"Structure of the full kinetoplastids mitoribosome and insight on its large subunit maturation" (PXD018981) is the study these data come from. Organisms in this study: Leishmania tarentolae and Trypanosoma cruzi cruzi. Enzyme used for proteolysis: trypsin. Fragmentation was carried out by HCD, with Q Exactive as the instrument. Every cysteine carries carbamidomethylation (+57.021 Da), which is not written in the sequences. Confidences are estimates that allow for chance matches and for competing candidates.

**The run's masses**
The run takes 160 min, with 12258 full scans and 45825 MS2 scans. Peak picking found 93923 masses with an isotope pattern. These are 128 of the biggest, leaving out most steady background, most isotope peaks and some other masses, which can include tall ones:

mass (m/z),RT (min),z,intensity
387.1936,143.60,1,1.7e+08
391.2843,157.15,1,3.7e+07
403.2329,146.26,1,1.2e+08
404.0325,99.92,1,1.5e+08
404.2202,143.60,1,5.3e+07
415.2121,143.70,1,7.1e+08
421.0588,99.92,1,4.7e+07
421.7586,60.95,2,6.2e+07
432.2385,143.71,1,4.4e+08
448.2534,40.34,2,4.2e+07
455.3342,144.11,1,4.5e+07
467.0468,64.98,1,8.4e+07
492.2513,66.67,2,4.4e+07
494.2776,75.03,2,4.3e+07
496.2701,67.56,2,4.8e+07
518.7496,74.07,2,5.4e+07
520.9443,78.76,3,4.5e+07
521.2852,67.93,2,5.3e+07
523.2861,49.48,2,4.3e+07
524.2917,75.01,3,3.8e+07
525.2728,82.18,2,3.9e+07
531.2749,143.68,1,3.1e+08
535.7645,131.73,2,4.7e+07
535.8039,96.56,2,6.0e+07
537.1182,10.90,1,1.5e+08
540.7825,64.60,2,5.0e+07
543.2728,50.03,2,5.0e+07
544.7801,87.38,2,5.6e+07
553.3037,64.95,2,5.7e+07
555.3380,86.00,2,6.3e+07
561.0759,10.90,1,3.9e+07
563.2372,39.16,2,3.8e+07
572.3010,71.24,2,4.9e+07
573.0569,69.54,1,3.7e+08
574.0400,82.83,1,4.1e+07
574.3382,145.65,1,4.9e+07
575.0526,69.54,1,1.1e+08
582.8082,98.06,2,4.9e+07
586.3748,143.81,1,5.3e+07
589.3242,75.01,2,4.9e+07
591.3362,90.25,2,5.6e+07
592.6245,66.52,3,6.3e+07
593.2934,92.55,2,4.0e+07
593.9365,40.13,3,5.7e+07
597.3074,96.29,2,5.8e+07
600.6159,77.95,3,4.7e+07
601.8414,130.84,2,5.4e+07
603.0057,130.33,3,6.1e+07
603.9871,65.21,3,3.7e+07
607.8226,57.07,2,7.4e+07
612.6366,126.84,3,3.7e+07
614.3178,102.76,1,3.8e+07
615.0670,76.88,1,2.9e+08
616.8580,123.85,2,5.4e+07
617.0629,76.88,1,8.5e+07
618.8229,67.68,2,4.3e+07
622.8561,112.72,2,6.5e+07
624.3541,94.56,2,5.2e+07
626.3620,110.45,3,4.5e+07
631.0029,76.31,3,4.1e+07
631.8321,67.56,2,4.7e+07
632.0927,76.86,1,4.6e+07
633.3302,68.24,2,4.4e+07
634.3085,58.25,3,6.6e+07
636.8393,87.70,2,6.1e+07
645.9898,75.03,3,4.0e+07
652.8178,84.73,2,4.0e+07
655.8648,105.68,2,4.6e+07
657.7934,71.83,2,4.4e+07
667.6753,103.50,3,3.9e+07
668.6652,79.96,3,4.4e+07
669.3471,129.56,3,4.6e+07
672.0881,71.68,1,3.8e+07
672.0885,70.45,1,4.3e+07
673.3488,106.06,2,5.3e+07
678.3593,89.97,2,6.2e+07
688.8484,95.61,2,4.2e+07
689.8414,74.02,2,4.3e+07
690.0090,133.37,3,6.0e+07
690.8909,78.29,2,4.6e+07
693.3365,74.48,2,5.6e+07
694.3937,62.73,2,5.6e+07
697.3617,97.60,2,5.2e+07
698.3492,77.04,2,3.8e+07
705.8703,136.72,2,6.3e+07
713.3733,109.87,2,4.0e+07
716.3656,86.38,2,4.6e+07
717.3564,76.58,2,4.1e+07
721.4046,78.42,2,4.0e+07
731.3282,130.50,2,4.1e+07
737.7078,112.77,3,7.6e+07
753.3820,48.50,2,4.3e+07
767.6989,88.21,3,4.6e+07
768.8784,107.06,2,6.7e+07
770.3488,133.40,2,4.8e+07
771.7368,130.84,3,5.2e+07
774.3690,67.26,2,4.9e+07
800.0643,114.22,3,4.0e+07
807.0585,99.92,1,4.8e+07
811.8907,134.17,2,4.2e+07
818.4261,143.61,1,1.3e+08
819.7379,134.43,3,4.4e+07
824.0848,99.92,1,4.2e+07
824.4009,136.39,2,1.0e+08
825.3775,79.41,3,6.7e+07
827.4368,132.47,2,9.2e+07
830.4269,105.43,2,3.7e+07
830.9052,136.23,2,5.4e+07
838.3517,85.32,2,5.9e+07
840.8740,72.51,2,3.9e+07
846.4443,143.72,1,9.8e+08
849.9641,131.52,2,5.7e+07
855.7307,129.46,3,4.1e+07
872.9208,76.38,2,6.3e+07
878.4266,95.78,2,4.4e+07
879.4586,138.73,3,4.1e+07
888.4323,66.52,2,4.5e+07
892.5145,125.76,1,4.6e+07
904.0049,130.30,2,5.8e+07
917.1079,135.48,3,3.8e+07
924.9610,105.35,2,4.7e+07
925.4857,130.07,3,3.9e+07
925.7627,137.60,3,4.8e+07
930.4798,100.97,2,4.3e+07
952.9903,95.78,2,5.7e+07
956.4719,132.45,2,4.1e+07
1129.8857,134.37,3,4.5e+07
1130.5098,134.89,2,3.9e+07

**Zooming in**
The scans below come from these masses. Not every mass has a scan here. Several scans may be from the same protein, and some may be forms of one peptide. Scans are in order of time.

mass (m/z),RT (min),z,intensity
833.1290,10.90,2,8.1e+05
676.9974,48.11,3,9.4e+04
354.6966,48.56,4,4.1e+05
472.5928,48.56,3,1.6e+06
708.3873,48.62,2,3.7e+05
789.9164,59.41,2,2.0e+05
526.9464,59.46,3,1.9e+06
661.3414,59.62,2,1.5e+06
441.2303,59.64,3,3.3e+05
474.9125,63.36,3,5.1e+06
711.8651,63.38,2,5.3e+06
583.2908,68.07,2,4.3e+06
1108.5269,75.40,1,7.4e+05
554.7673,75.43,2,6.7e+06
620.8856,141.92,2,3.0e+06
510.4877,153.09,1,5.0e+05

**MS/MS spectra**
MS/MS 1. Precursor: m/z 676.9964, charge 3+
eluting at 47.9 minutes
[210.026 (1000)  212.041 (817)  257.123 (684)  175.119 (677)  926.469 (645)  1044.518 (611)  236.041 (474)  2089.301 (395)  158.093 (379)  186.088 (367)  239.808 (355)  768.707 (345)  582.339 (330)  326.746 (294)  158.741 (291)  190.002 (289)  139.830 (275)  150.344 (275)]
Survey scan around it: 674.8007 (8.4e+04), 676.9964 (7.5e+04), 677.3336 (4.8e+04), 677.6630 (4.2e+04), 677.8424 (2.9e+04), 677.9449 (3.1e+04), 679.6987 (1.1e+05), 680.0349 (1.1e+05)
Sequence: unknown

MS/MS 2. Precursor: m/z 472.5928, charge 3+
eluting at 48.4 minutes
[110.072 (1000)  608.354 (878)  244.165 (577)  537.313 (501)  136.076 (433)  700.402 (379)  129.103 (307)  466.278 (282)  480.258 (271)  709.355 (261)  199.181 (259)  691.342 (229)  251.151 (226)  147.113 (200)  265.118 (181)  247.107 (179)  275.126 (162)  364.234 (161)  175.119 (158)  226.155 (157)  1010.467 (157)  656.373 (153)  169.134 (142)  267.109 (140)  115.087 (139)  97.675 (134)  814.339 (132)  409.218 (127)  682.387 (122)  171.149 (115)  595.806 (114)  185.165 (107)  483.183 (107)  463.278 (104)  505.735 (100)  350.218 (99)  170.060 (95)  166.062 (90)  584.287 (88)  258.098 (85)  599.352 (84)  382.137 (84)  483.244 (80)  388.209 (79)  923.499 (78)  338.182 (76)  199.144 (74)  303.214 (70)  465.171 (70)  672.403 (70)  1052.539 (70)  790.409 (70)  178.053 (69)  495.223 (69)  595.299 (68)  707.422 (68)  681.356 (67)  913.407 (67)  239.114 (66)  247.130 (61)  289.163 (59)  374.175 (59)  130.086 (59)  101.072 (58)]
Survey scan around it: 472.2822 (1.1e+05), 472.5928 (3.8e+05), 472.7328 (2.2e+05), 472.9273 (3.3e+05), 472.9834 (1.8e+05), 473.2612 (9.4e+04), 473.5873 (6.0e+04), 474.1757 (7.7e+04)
Sequence: ILHEDTVAAYRK, high, 99%
Protein: Phosphotyrosine protein phosphatase I domain-containing protein (LtaPh_0102000, A0A640K8P2)
Matched peaks:
110.072,imm(H)
129.103,y1-H2O
130.086,y1-NH3
136.076,imm(Y)
147.113,y1
199.181,a2
239.114,HE-CO internal
251.151,LH internal
267.109,HE internal
303.214,y2
364.234,b3
382.137,HED internal
466.278,y3
483.183,HEDT internal
495.223,LHED internal
537.313,y4
595.299,y10^2+
608.354,y5
681.356,a6
691.342,b6-H2O
707.422,y6
709.355,b6
790.409,b7-H2O
923.499,y8
1052.539,y9

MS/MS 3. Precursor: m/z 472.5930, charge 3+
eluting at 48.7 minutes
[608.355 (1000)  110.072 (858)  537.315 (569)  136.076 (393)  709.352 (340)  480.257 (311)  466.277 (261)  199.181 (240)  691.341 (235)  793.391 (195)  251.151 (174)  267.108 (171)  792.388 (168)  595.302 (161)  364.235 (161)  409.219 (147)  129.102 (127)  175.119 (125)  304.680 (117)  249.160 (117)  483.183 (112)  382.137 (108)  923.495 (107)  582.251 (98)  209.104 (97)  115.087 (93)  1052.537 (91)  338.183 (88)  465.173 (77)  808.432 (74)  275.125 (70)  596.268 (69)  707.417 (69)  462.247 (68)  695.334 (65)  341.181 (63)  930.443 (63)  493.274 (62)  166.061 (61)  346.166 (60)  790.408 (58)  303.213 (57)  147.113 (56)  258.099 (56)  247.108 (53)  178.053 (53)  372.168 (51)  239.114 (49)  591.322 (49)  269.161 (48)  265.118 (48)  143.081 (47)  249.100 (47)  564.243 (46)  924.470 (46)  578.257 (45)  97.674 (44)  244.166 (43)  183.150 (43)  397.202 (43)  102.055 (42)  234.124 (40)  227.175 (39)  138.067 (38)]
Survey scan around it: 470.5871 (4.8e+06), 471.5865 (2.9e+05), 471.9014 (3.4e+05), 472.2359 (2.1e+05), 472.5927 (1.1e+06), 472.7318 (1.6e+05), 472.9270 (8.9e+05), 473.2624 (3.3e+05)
Same precursor as scan 2 and at about the same time. The peaks in common include scan 2's y2, y3, y4, y5, y6, y8, y9 and y10^2+.
Sequence: ILHEDTVAAYRK, high, 99%
Protein: Phosphotyrosine protein phosphatase I domain-containing protein (LtaPh_0102000, A0A640K8P2)
Matched peaks:
102.055,imm(E)
110.072,imm(H)
115.087,AA-CO internal
129.102,y1-H2O
136.076,imm(Y)
143.081,AA internal
147.113,y1
199.181,a2
227.175,b2
239.114,HE-CO internal
249.100,HE-H2O internal
251.151,LH internal
267.108,HE internal
269.161,y4^2+
303.213,y2
304.680,y5^2+
364.235,b3
382.137,HED internal
397.202,y10^3+
462.247,y8^2+
466.277,y3
483.183,HEDT internal
493.274,b4
537.315,y4
591.322,y5-NH3
595.302,y10^2+
608.355,y5
691.341,b6-H2O
707.417,y6
709.352,b6
790.408,b7-H2O
923.495,y8
1052.537,y9

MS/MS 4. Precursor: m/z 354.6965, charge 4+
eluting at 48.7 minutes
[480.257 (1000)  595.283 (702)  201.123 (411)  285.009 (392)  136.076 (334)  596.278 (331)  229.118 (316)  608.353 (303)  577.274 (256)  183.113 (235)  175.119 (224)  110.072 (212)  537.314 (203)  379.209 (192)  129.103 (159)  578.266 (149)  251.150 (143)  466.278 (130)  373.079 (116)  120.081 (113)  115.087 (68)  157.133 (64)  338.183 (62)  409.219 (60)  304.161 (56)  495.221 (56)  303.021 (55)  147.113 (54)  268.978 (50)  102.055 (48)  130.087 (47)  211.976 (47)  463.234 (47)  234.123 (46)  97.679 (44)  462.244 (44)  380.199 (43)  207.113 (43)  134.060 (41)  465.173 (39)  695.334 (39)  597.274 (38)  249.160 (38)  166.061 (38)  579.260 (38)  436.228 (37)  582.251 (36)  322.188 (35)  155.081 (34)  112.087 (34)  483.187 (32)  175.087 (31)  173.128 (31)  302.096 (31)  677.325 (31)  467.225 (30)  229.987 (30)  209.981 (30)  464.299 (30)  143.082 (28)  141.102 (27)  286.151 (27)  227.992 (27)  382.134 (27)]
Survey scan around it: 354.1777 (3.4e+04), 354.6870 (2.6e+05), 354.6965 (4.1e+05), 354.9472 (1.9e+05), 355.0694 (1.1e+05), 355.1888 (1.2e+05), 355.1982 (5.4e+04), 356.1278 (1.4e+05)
The same neutral mass as scan 3, at another charge and at about the same time. Shared peaks include that scan's y1, y3, y4 and y5.
Sequence: ILHEDTVAAYRK, fairly high, 90%
Protein: Phosphotyrosine protein phosphatase I domain-containing protein (LtaPh_0102000, A0A640K8P2)
Matched peaks:
102.055,imm(E)
110.072,imm(H)
112.087,imm(R-NH3)
129.103,y1-H2O
130.087,y1-NH3
136.076,imm(Y)
147.113,y1
466.278,y3
537.314,y4
608.353,y5

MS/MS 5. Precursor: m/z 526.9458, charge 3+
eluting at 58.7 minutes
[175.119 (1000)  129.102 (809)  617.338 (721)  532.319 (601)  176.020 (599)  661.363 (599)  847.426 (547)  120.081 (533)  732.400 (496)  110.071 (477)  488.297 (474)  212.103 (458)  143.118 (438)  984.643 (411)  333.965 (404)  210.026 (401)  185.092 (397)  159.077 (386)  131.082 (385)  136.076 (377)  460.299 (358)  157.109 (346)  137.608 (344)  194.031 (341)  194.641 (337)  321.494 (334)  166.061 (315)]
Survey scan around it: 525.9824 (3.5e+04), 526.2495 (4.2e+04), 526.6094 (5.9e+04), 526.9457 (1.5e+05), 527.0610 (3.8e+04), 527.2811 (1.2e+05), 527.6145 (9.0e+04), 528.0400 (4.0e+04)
Sequence: RFALETEAEQKTR, high, 99%
Protein: Phosphotyrosine protein phosphatase I domain-containing protein (LtaPh_0102000, A0A640K8P2)
Matched peaks:
120.081,imm(F)
157.109,y1-H2O
175.119,y1
460.299,a4
488.297,b4
532.319,y4
617.338,b5
661.363,y5
732.400,y6
847.426,b7

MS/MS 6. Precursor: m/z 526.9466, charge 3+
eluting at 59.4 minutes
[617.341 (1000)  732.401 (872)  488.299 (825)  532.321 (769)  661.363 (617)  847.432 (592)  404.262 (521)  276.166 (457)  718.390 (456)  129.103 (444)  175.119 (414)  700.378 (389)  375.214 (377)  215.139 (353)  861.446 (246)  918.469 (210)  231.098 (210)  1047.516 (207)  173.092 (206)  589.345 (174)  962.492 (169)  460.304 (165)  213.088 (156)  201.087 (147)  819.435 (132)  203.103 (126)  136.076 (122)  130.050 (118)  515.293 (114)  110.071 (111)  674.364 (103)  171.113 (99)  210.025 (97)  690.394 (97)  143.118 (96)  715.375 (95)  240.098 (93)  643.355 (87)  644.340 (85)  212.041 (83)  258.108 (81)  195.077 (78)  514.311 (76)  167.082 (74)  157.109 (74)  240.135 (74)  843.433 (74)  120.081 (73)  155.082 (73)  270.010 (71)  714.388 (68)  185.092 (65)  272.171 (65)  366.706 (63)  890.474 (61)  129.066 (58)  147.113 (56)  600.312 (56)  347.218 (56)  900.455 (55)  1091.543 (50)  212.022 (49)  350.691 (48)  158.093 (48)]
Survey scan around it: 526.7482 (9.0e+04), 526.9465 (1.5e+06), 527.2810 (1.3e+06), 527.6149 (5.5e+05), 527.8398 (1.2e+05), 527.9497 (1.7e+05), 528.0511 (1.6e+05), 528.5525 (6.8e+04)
The same precursor as scan 5. The peaks in common include that scan's b4, b5, b7, y1, y4, y5 and y6.
Sequence: RFALETEAEQKTR, high, 99%
Protein: Phosphotyrosine protein phosphatase I domain-containing protein (LtaPh_0102000, A0A640K8P2)
Matched peaks:
120.081,imm(F)
157.109,y1-H2O
158.093,y1-NH3
173.092,EA-CO internal
175.119,y1
201.087,EA internal
203.103,ET-CO internal
213.088,ET-H2O internal
231.098,ET internal
240.098,EQ-H2O internal
258.108,EQ internal
276.166,y2
347.218,a3
350.691,b6-H2O^2+
366.706,y6^2+
375.214,b3
404.262,y3
460.304,a4
488.299,b4
514.311,y4-H2O
515.293,y4-NH3
532.321,y4
589.345,a5
600.312,b5-NH3
617.341,b5
643.355,y5-H2O
644.340,y5-NH3
661.363,y5
690.394,a6
700.378,b6-H2O
714.388,y6-H2O
715.375,y6-NH3
718.390,b6
732.401,y6
819.435,a7
843.433,y7-H2O
847.432,b7
861.446,y7
890.474,a8
900.455,b8-H2O
918.469,b8
962.492,y8
1047.516,b9
1091.543,y9

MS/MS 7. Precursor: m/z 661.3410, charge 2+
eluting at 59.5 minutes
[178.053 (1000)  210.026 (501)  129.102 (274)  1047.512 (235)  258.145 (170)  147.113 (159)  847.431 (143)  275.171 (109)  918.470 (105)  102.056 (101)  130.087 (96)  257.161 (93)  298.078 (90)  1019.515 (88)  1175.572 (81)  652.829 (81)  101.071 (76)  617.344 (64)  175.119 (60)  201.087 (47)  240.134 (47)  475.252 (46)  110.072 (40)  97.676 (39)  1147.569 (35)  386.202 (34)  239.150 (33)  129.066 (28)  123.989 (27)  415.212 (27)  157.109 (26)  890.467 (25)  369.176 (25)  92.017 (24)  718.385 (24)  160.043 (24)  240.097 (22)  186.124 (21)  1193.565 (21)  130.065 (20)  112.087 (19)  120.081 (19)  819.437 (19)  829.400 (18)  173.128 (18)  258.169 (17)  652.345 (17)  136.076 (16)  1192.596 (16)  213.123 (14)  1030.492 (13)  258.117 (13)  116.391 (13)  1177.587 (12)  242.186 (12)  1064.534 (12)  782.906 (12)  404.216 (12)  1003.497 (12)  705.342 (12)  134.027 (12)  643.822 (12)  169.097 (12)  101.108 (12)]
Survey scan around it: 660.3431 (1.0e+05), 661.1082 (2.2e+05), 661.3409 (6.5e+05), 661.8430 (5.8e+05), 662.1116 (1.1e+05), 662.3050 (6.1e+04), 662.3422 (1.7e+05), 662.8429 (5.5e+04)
Compared with scan 5, this peptide measures about 257.15 Da lighter. Shared peaks include scan 5's b5 and b7. Shifted by that mass: that scan's y4 to 275.171 (y2 here), y5 to 404.216 (y3 here), y6 to 475.252 (y4 here).
Sequence: RFALETEAEQK, high, 99%
Protein: Phosphotyrosine protein phosphatase I domain-containing protein (LtaPh_0102000, A0A640K8P2)
Matched peaks:
101.071,imm(Q)
101.108,imm(K)
102.056,imm(E)
112.087,imm(R-NH3)
120.081,imm(F)
129.102,y1-H2O
130.087,y1-NH3
147.113,y1
257.161,y2-H2O
258.145,y2-NH3
275.171,y2
386.202,y3-H2O
404.216,y3
415.212,b7-H2O^2+
475.252,y4
617.344,b5
652.829,precursor-NH3^2+
705.342,y6
718.385,b6
819.437,a7
847.431,b7
918.470,b8
1019.515,a9
1030.492,b9-NH3
1047.512,b9
1147.569,y10-H2O
1175.572,b10

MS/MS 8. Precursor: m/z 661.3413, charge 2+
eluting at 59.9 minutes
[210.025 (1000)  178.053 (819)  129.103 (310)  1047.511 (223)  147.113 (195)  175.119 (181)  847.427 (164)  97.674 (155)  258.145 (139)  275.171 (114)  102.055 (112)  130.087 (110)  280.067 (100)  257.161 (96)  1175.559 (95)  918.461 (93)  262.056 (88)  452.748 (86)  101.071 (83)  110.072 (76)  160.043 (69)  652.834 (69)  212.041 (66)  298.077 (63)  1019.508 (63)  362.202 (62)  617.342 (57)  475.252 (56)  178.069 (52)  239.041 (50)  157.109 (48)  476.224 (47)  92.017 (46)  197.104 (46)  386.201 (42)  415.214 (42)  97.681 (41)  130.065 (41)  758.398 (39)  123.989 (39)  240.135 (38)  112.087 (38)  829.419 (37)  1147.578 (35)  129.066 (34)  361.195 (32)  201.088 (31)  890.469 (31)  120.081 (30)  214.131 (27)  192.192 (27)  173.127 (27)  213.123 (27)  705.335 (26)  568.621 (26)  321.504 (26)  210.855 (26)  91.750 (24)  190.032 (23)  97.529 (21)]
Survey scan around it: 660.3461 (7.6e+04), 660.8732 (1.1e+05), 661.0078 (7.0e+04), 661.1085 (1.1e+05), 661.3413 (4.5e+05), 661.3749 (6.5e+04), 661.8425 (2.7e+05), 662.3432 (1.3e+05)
Same precursor as scan 7 and at about the same time. Recurring here: scan 7's b7, b8, b9, b10, y1, y2, y4 and y6.
Sequence: RFALETEAEQK, high, 99%
Protein: Phosphotyrosine protein phosphatase I domain-containing protein (LtaPh_0102000, A0A640K8P2)
Matched peaks:
101.071,imm(Q)
102.055,imm(E)
112.087,imm(R-NH3)
120.081,imm(F)
129.103,y1-H2O
130.087,y1-NH3
147.113,y1
257.161,y2-H2O
258.145,y2-NH3
275.171,y2
386.201,y3-H2O
415.214,b7-H2O^2+
475.252,y4
617.342,b5
652.834,precursor-NH3^2+
705.335,y6
829.419,b7-H2O
847.427,b7
890.469,a8
918.461,b8
1019.508,a9
1047.511,b9
1147.578,y10-H2O
1175.559,b10

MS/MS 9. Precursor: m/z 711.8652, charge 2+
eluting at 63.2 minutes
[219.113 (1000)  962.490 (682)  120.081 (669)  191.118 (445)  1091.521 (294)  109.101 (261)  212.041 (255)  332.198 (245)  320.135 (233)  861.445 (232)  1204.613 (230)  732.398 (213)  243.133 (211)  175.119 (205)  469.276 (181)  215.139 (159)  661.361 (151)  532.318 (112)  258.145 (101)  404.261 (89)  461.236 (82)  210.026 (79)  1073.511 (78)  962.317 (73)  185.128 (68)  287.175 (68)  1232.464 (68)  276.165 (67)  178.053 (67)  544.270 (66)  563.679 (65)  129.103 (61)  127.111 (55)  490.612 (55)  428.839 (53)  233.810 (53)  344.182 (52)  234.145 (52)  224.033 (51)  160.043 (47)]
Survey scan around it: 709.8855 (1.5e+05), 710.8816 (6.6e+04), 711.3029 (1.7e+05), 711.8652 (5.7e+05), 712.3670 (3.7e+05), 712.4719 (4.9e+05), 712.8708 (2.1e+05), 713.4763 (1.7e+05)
Compared with scan 5, the neutral mass is about 156.10 Da lighter. Recurring here: scan 5's y1, y4, y5 and y6. Moved by the same mass: that scan's b4 to 332.198 (b3 here), b5 to 461.236 (b4 here).
Sequence: FALETEAEQKTR, high, 99%
Protein: Phosphotyrosine protein phosphatase I domain-containing protein (LtaPh_0102000, A0A640K8P2)
Matched peaks:
120.081,imm(F)
175.119,y1
185.128,AL internal
191.118,a2
215.139,LE-CO internal
219.113,b2
243.133,LE internal
276.165,y2
332.198,b3
344.182,LET internal
404.261,y3
461.236,b4
532.318,y4
544.270,b5-H2O
661.361,y5
732.398,y6
861.445,y7
962.490,y8
1073.511,y9-H2O
1091.521,y9
1204.613,y10

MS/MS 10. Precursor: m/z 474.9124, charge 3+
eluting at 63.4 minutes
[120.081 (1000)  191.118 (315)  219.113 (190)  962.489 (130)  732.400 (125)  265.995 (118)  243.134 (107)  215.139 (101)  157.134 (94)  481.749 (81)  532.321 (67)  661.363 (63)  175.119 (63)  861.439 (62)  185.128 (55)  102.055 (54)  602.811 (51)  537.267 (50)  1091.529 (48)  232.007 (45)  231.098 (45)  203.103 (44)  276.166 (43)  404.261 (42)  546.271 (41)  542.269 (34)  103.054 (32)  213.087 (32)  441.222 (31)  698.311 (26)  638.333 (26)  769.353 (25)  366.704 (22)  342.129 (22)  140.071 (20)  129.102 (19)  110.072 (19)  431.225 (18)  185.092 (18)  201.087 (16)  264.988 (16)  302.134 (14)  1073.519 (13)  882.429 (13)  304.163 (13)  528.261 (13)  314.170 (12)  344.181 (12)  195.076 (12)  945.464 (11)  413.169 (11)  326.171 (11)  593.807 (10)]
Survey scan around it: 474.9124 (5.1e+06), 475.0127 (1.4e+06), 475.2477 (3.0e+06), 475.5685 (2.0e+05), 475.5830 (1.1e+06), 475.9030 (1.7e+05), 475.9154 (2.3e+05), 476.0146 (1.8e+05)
Same neutral mass as scan 9, in a different charge state and at about the same time. Recurring here: scan 9's y2, y3, y4, y5, y6, y7, y8 and y9.
Sequence: FALETEAEQKTR, high, 99%
Protein: Phosphotyrosine protein phosphatase I domain-containing protein (LtaPh_0102000, A0A640K8P2)
Matched peaks:
102.055,imm(E)
120.081,imm(F)
157.134,AL-CO internal
175.119,y1
185.128,AL internal
191.118,a2
201.087,EA internal
203.103,ET-CO internal
213.087,ET-H2O internal
215.139,LE-CO internal
219.113,b2
231.098,ET internal
243.134,LE internal
276.166,y2
302.134,TEA internal
314.170,ALE internal
326.171,LET-H2O internal
344.181,LET internal
366.704,y6^2+
404.261,y3
431.225,y7^2+
481.749,y8^2+
532.321,y4
537.267,y9-H2O^2+
546.271,y9^2+
593.807,y10-H2O^2+
602.811,y10^2+
638.333,y11^2+
661.363,y5
732.400,y6
861.439,y7
945.464,y8-NH3
962.489,y8
1073.519,y9-H2O
1091.529,y9

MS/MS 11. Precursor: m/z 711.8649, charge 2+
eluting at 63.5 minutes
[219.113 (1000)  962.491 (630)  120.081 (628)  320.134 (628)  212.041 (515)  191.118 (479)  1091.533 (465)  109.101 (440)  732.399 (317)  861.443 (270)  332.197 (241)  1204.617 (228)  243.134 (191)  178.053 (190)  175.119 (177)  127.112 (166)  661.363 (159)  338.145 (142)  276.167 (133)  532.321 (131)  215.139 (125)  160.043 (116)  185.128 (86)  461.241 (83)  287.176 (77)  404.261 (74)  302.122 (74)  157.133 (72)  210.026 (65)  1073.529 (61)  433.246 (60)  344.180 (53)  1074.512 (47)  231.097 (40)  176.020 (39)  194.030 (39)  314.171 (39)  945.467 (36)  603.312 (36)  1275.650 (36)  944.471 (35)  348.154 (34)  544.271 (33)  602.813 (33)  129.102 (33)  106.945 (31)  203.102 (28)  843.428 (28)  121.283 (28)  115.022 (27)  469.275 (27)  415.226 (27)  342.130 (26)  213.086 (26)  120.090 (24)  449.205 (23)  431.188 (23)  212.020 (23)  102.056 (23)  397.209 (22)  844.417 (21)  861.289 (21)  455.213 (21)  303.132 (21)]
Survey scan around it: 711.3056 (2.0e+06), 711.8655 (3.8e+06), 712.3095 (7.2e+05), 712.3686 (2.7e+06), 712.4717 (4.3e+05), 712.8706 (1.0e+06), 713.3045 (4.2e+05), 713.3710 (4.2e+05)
Same neutral mass as scan 10, at another charge and at about the same time. The peaks in common include scan 10's y3, y4, y5, y6, y7, y8, y9 and y10^2+.
Sequence: FALETEAEQKTR, high, 99%
Protein: Phosphotyrosine protein phosphatase I domain-containing protein (LtaPh_0102000, A0A640K8P2)
Matched peaks:
102.056,imm(E)
120.081,imm(F)
157.133,AL-CO internal
175.119,y1
185.128,AL internal
191.118,a2
203.102,ET-CO internal
213.086,ET-H2O internal
215.139,LE-CO internal
219.113,b2
231.097,ET internal
243.134,LE internal
276.167,y2
314.171,ALE internal
332.197,b3
344.180,LET internal
404.261,y3
433.246,a4
461.241,b4
532.321,y4
544.271,b5-H2O
602.813,y10^2+
603.312,y10^2+ 13C
661.363,y5
732.399,y6
843.428,y7-H2O
844.417,y7-NH3
861.443,y7
944.471,y8-H2O
945.467,y8-NH3
962.491,y8
1073.529,y9-H2O
1074.512,y9-NH3
1091.533,y9
1204.617,y10
1275.650,y11

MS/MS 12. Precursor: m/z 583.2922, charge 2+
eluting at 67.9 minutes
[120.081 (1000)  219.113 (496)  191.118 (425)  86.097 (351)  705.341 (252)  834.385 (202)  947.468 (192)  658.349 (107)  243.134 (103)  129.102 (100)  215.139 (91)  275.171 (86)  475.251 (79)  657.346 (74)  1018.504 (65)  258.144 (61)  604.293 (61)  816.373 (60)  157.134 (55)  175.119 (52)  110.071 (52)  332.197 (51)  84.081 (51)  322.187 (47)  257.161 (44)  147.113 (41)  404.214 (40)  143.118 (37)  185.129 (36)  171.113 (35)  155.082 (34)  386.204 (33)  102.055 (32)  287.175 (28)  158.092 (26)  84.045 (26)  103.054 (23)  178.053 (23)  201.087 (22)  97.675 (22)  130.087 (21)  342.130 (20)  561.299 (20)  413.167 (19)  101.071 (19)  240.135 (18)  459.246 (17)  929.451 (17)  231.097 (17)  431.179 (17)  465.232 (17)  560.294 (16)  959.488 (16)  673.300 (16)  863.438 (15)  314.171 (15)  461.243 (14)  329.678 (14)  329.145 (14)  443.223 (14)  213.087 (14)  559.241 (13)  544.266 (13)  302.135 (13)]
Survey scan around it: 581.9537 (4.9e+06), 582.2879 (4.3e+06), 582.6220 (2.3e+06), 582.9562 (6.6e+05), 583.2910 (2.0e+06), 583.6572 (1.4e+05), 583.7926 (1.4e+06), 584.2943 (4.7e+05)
Compared with scan 7, the neutral mass is about 156.10 Da lighter. The peaks in common include that scan's y1, y2, y3, y4 and y6. Shifted by that mass: that scan's b5 to 461.243 (b4 here).
Sequence: FALETEAEQK, high, 99%
Protein: Phosphotyrosine protein phosphatase I domain-containing protein (LtaPh_0102000, A0A640K8P2)
Matched peaks:
84.045,imm(E-H2O)
84.081,imm(K-NH3)
86.097,imm(L/I)
101.071,imm(Q)
102.055,imm(E)
120.081,imm(F)
129.102,y1-H2O
130.087,y1-NH3
147.113,y1
157.134,AL-CO internal
185.129,AL internal
191.118,a2
201.087,EA internal
213.087,ET-H2O internal
215.139,LE-CO internal
219.113,b2
231.097,ET internal
243.134,LE internal
257.161,y2-H2O
258.144,y2-NH3
275.171,y2
302.135,TEA internal
314.171,ALE internal
329.145,AEQ internal
332.197,b3
386.204,y3-H2O
404.214,y3
431.179,ETEA internal
461.243,b4
465.232,y8-H2O^2+
475.251,y4
604.293,y5
705.341,y6
816.373,y7-H2O
834.385,y7
929.451,y8-H2O
947.468,y8
1018.504,y9

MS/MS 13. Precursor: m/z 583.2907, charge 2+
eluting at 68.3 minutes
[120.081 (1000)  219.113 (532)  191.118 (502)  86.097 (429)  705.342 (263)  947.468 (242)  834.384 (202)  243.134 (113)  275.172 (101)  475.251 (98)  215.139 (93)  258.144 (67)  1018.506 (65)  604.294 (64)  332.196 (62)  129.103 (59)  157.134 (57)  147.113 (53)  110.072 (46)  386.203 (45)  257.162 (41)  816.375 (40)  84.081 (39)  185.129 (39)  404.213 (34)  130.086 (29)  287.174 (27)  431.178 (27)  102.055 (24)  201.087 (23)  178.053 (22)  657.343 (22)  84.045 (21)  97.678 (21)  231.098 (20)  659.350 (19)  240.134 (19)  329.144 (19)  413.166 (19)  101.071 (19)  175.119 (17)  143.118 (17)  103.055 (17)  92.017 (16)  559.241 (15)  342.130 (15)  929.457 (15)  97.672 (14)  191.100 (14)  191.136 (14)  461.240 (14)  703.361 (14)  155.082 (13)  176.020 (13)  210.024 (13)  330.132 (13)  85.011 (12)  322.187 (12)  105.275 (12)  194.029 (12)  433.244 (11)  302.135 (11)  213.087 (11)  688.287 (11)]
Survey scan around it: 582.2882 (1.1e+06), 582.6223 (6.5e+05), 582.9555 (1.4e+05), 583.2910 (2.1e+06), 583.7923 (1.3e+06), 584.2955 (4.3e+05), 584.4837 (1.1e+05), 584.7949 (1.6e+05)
The same precursor as scan 12 and at about the same time. Recurring here: that scan's y2, y3, y4, y5, y6, y7, y8 and y9.
Sequence: FALETEAEQK, high, 99%
Protein: Phosphotyrosine protein phosphatase I domain-containing protein (LtaPh_0102000, A0A640K8P2)
Matched peaks:
84.045,imm(E-H2O)
84.081,imm(K-NH3)
86.097,imm(L/I)
101.071,imm(Q)
102.055,imm(E)
120.081,imm(F)
129.103,y1-H2O
130.086,y1-NH3
147.113,y1
157.134,AL-CO internal
185.129,AL internal
191.118,a2
201.087,EA internal
213.087,ET-H2O internal
215.139,LE-CO internal
219.113,b2
231.098,ET internal
243.134,LE internal
257.162,y2-H2O
258.144,y2-NH3
275.172,y2
302.135,TEA internal
329.144,AEQ internal
330.132,EAE internal
332.196,b3
386.203,y3-H2O
404.213,y3
431.178,ETEA internal
433.244,a4
461.240,b4
475.251,y4
604.294,y5
705.342,y6
816.375,y7-H2O
834.384,y7
929.457,y8-H2O
947.468,y8
1018.506,y9

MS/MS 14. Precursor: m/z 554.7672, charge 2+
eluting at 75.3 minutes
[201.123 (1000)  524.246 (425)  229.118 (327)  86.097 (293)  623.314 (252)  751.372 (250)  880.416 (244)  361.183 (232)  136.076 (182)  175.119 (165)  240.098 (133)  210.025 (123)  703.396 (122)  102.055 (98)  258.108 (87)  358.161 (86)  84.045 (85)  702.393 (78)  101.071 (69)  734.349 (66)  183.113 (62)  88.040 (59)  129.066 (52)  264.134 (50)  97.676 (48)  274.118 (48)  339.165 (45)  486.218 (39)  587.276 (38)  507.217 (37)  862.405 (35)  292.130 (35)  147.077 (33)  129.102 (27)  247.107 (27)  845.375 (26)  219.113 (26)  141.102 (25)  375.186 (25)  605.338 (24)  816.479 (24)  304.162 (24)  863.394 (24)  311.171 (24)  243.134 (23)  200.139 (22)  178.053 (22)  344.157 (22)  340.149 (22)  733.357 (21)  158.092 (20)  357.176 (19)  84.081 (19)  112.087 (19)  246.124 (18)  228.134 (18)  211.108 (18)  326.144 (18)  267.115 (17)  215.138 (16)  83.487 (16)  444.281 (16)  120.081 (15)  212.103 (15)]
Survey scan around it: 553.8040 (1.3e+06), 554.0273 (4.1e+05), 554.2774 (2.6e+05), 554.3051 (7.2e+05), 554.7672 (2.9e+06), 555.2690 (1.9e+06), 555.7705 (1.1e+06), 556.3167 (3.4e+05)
Sequence: DLEQVYGER, high, 99%
Protein: Phosphotyrosine protein phosphatase I domain-containing protein (LtaPh_0102000, A0A640K8P2)
Matched peaks:
84.045,imm(E-H2O)
86.097,imm(L/I)
88.040,a1
101.071,imm(Q)
102.055,imm(E)
112.087,imm(R-NH3)
136.076,imm(Y)
158.092,y1-NH3
175.119,y1
200.139,QV-CO internal
201.123,a2
211.108,b2-H2O
215.138,LE-CO internal
228.134,QV internal
229.118,b2
240.098,EQ-H2O internal
243.134,LE internal
258.108,EQ internal
304.162,y2
339.165,EQV-H2O internal
340.149,b3-H2O
344.157,y3-NH3
357.176,EQV internal
358.161,b3
361.183,y3
486.218,b4
507.217,y4-NH3
524.246,y4
623.314,y5
733.357,y6-H2O
734.349,y6-NH3
751.372,y6
862.405,y7-H2O
863.394,y7-NH3
880.416,y7

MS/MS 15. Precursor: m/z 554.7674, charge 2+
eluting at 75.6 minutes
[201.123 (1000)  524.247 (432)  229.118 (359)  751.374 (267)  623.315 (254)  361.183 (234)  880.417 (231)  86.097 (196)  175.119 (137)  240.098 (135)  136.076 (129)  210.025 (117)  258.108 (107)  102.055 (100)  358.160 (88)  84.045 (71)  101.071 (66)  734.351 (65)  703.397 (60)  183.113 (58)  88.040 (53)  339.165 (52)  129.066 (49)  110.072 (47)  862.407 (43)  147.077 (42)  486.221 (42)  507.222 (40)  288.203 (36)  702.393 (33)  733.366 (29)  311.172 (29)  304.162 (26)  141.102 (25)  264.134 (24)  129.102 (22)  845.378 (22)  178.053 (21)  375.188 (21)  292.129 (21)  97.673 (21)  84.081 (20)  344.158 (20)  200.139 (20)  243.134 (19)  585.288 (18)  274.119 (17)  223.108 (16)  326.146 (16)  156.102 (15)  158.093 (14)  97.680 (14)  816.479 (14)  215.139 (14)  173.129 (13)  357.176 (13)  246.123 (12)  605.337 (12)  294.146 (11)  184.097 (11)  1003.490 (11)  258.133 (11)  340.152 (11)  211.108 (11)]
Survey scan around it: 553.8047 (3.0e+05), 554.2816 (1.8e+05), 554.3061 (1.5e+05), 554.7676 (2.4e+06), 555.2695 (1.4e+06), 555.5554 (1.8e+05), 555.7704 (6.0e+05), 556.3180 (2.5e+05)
The same precursor as scan 14 and at about the same time. Recurring here: that scan's b4, y1, y2, y3, y4, y5, y6 and y7.
Sequence: DLEQVYGER, high, 99%
Protein: Phosphotyrosine protein phosphatase I domain-containing protein (LtaPh_0102000, A0A640K8P2)
Matched peaks:
84.045,imm(E-H2O)
86.097,imm(L/I)
88.040,a1
101.071,imm(Q)
102.055,imm(E)
136.076,imm(Y)
158.093,y1-NH3
175.119,y1
201.123,a2
211.108,b2-H2O
215.139,LE-CO internal
229.118,b2
240.098,EQ-H2O internal
243.134,LE internal
258.108,EQ internal
304.162,y2
339.165,EQV-H2O internal
340.152,b3-H2O
344.158,y3-NH3
357.176,EQV internal
358.160,b3
361.183,y3
486.221,b4
507.222,y4-NH3
524.247,y4
585.288,b5
623.315,y5
733.366,y6-H2O
734.351,y6-NH3
751.374,y6
862.407,y7-H2O
880.417,y7

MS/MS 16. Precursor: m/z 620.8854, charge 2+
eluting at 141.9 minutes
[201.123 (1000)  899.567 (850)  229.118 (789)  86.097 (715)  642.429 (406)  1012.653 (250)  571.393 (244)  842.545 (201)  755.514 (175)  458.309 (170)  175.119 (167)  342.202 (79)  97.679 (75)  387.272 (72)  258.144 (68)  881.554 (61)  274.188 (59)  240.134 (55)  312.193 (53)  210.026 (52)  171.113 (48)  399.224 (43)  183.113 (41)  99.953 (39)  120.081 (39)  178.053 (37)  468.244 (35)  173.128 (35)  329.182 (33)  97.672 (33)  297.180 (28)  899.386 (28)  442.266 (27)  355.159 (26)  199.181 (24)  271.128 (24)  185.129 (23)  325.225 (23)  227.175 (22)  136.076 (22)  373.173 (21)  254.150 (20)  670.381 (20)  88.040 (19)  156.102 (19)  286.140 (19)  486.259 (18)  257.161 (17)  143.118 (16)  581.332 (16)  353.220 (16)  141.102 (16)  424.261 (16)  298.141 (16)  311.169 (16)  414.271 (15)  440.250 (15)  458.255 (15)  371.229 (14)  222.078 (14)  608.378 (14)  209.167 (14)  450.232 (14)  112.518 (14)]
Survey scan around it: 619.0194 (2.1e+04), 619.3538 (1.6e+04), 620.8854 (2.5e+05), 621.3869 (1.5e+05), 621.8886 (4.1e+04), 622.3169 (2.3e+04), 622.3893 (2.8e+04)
Sequence: DLLGSLALALVR, high, 99%
Protein: Phosphotyrosine protein phosphatase I domain-containing protein (LtaPh_0102000, A0A640K8P2)
Matched peaks:
86.097,imm(L/I)
88.040,a1
143.118,LG-CO internal
171.113,LG internal
175.119,y1
185.129,LA internal
199.181,LL-CO internal
201.123,a2
227.175,LL internal
229.118,b2
240.134,LGS-H2O internal
257.161,y2-NH3
258.144,LGS internal
274.188,y2
329.182,GSLA internal
342.202,b3
371.229,a4
387.272,y3
399.224,b4
458.309,y4
468.244,b5-H2O
486.259,b5
571.393,y5
581.332,b6-H2O
642.429,y6
670.381,b7
755.514,y7
842.545,y8
881.554,y9-H2O
899.567,y9
1012.653,y10

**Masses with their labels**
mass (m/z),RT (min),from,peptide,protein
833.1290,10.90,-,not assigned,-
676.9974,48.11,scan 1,not assigned,-
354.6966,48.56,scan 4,ILHEDTVAAYRK,Phosphotyrosine protein phosphatase I domain-containing protein (A0A640K8P2)
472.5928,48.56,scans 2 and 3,ILHEDTVAAYRK,Phosphotyrosine protein phosphatase I domain-containing protein (A0A640K8P2)
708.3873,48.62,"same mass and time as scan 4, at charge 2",ILHEDTVAAYRK,Phosphotyrosine protein phosphatase I domain-containing protein (A0A640K8P2)
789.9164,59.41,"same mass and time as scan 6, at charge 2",RFALETEAEQKTR,Phosphotyrosine protein phosphatase I domain-containing protein (A0A640K8P2)
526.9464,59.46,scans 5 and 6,RFALETEAEQKTR,Phosphotyrosine protein phosphatase I domain-containing protein (A0A640K8P2)
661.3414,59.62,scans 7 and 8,RFALETEAEQK,Phosphotyrosine protein phosphatase I domain-containing protein (A0A640K8P2)
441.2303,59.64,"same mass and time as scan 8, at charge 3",RFALETEAEQK,Phosphotyrosine protein phosphatase I domain-containing protein (A0A640K8P2)
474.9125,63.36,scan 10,FALETEAEQKTR,Phosphotyrosine protein phosphatase I domain-containing protein (A0A640K8P2)
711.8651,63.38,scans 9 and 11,FALETEAEQKTR,Phosphotyrosine protein phosphatase I domain-containing protein (A0A640K8P2)
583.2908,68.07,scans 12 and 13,FALETEAEQK,Phosphotyrosine protein phosphatase I domain-containing protein (A0A640K8P2)
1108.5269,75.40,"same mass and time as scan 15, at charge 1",DLEQVYGER,Phosphotyrosine protein phosphatase I domain-containing protein (A0A640K8P2)
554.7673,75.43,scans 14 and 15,DLEQVYGER,Phosphotyrosine protein phosphatase I domain-containing protein (A0A640K8P2)
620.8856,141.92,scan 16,DLLGSLALALVR,Phosphotyrosine protein phosphatase I domain-containing protein (A0A640K8P2)
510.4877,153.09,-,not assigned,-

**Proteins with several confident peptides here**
- Scans 2, 3, 4, 5, 6, 7, 8, 9, 10, 11, 12, 13, 14, 15 and 16: 7 peptides of Phosphotyrosine protein phosphatase I domain-containing protein (LtaPh_0102000, A0A640K8P2). These scans cover residues 283-295 and 301-333 of its 339 residues.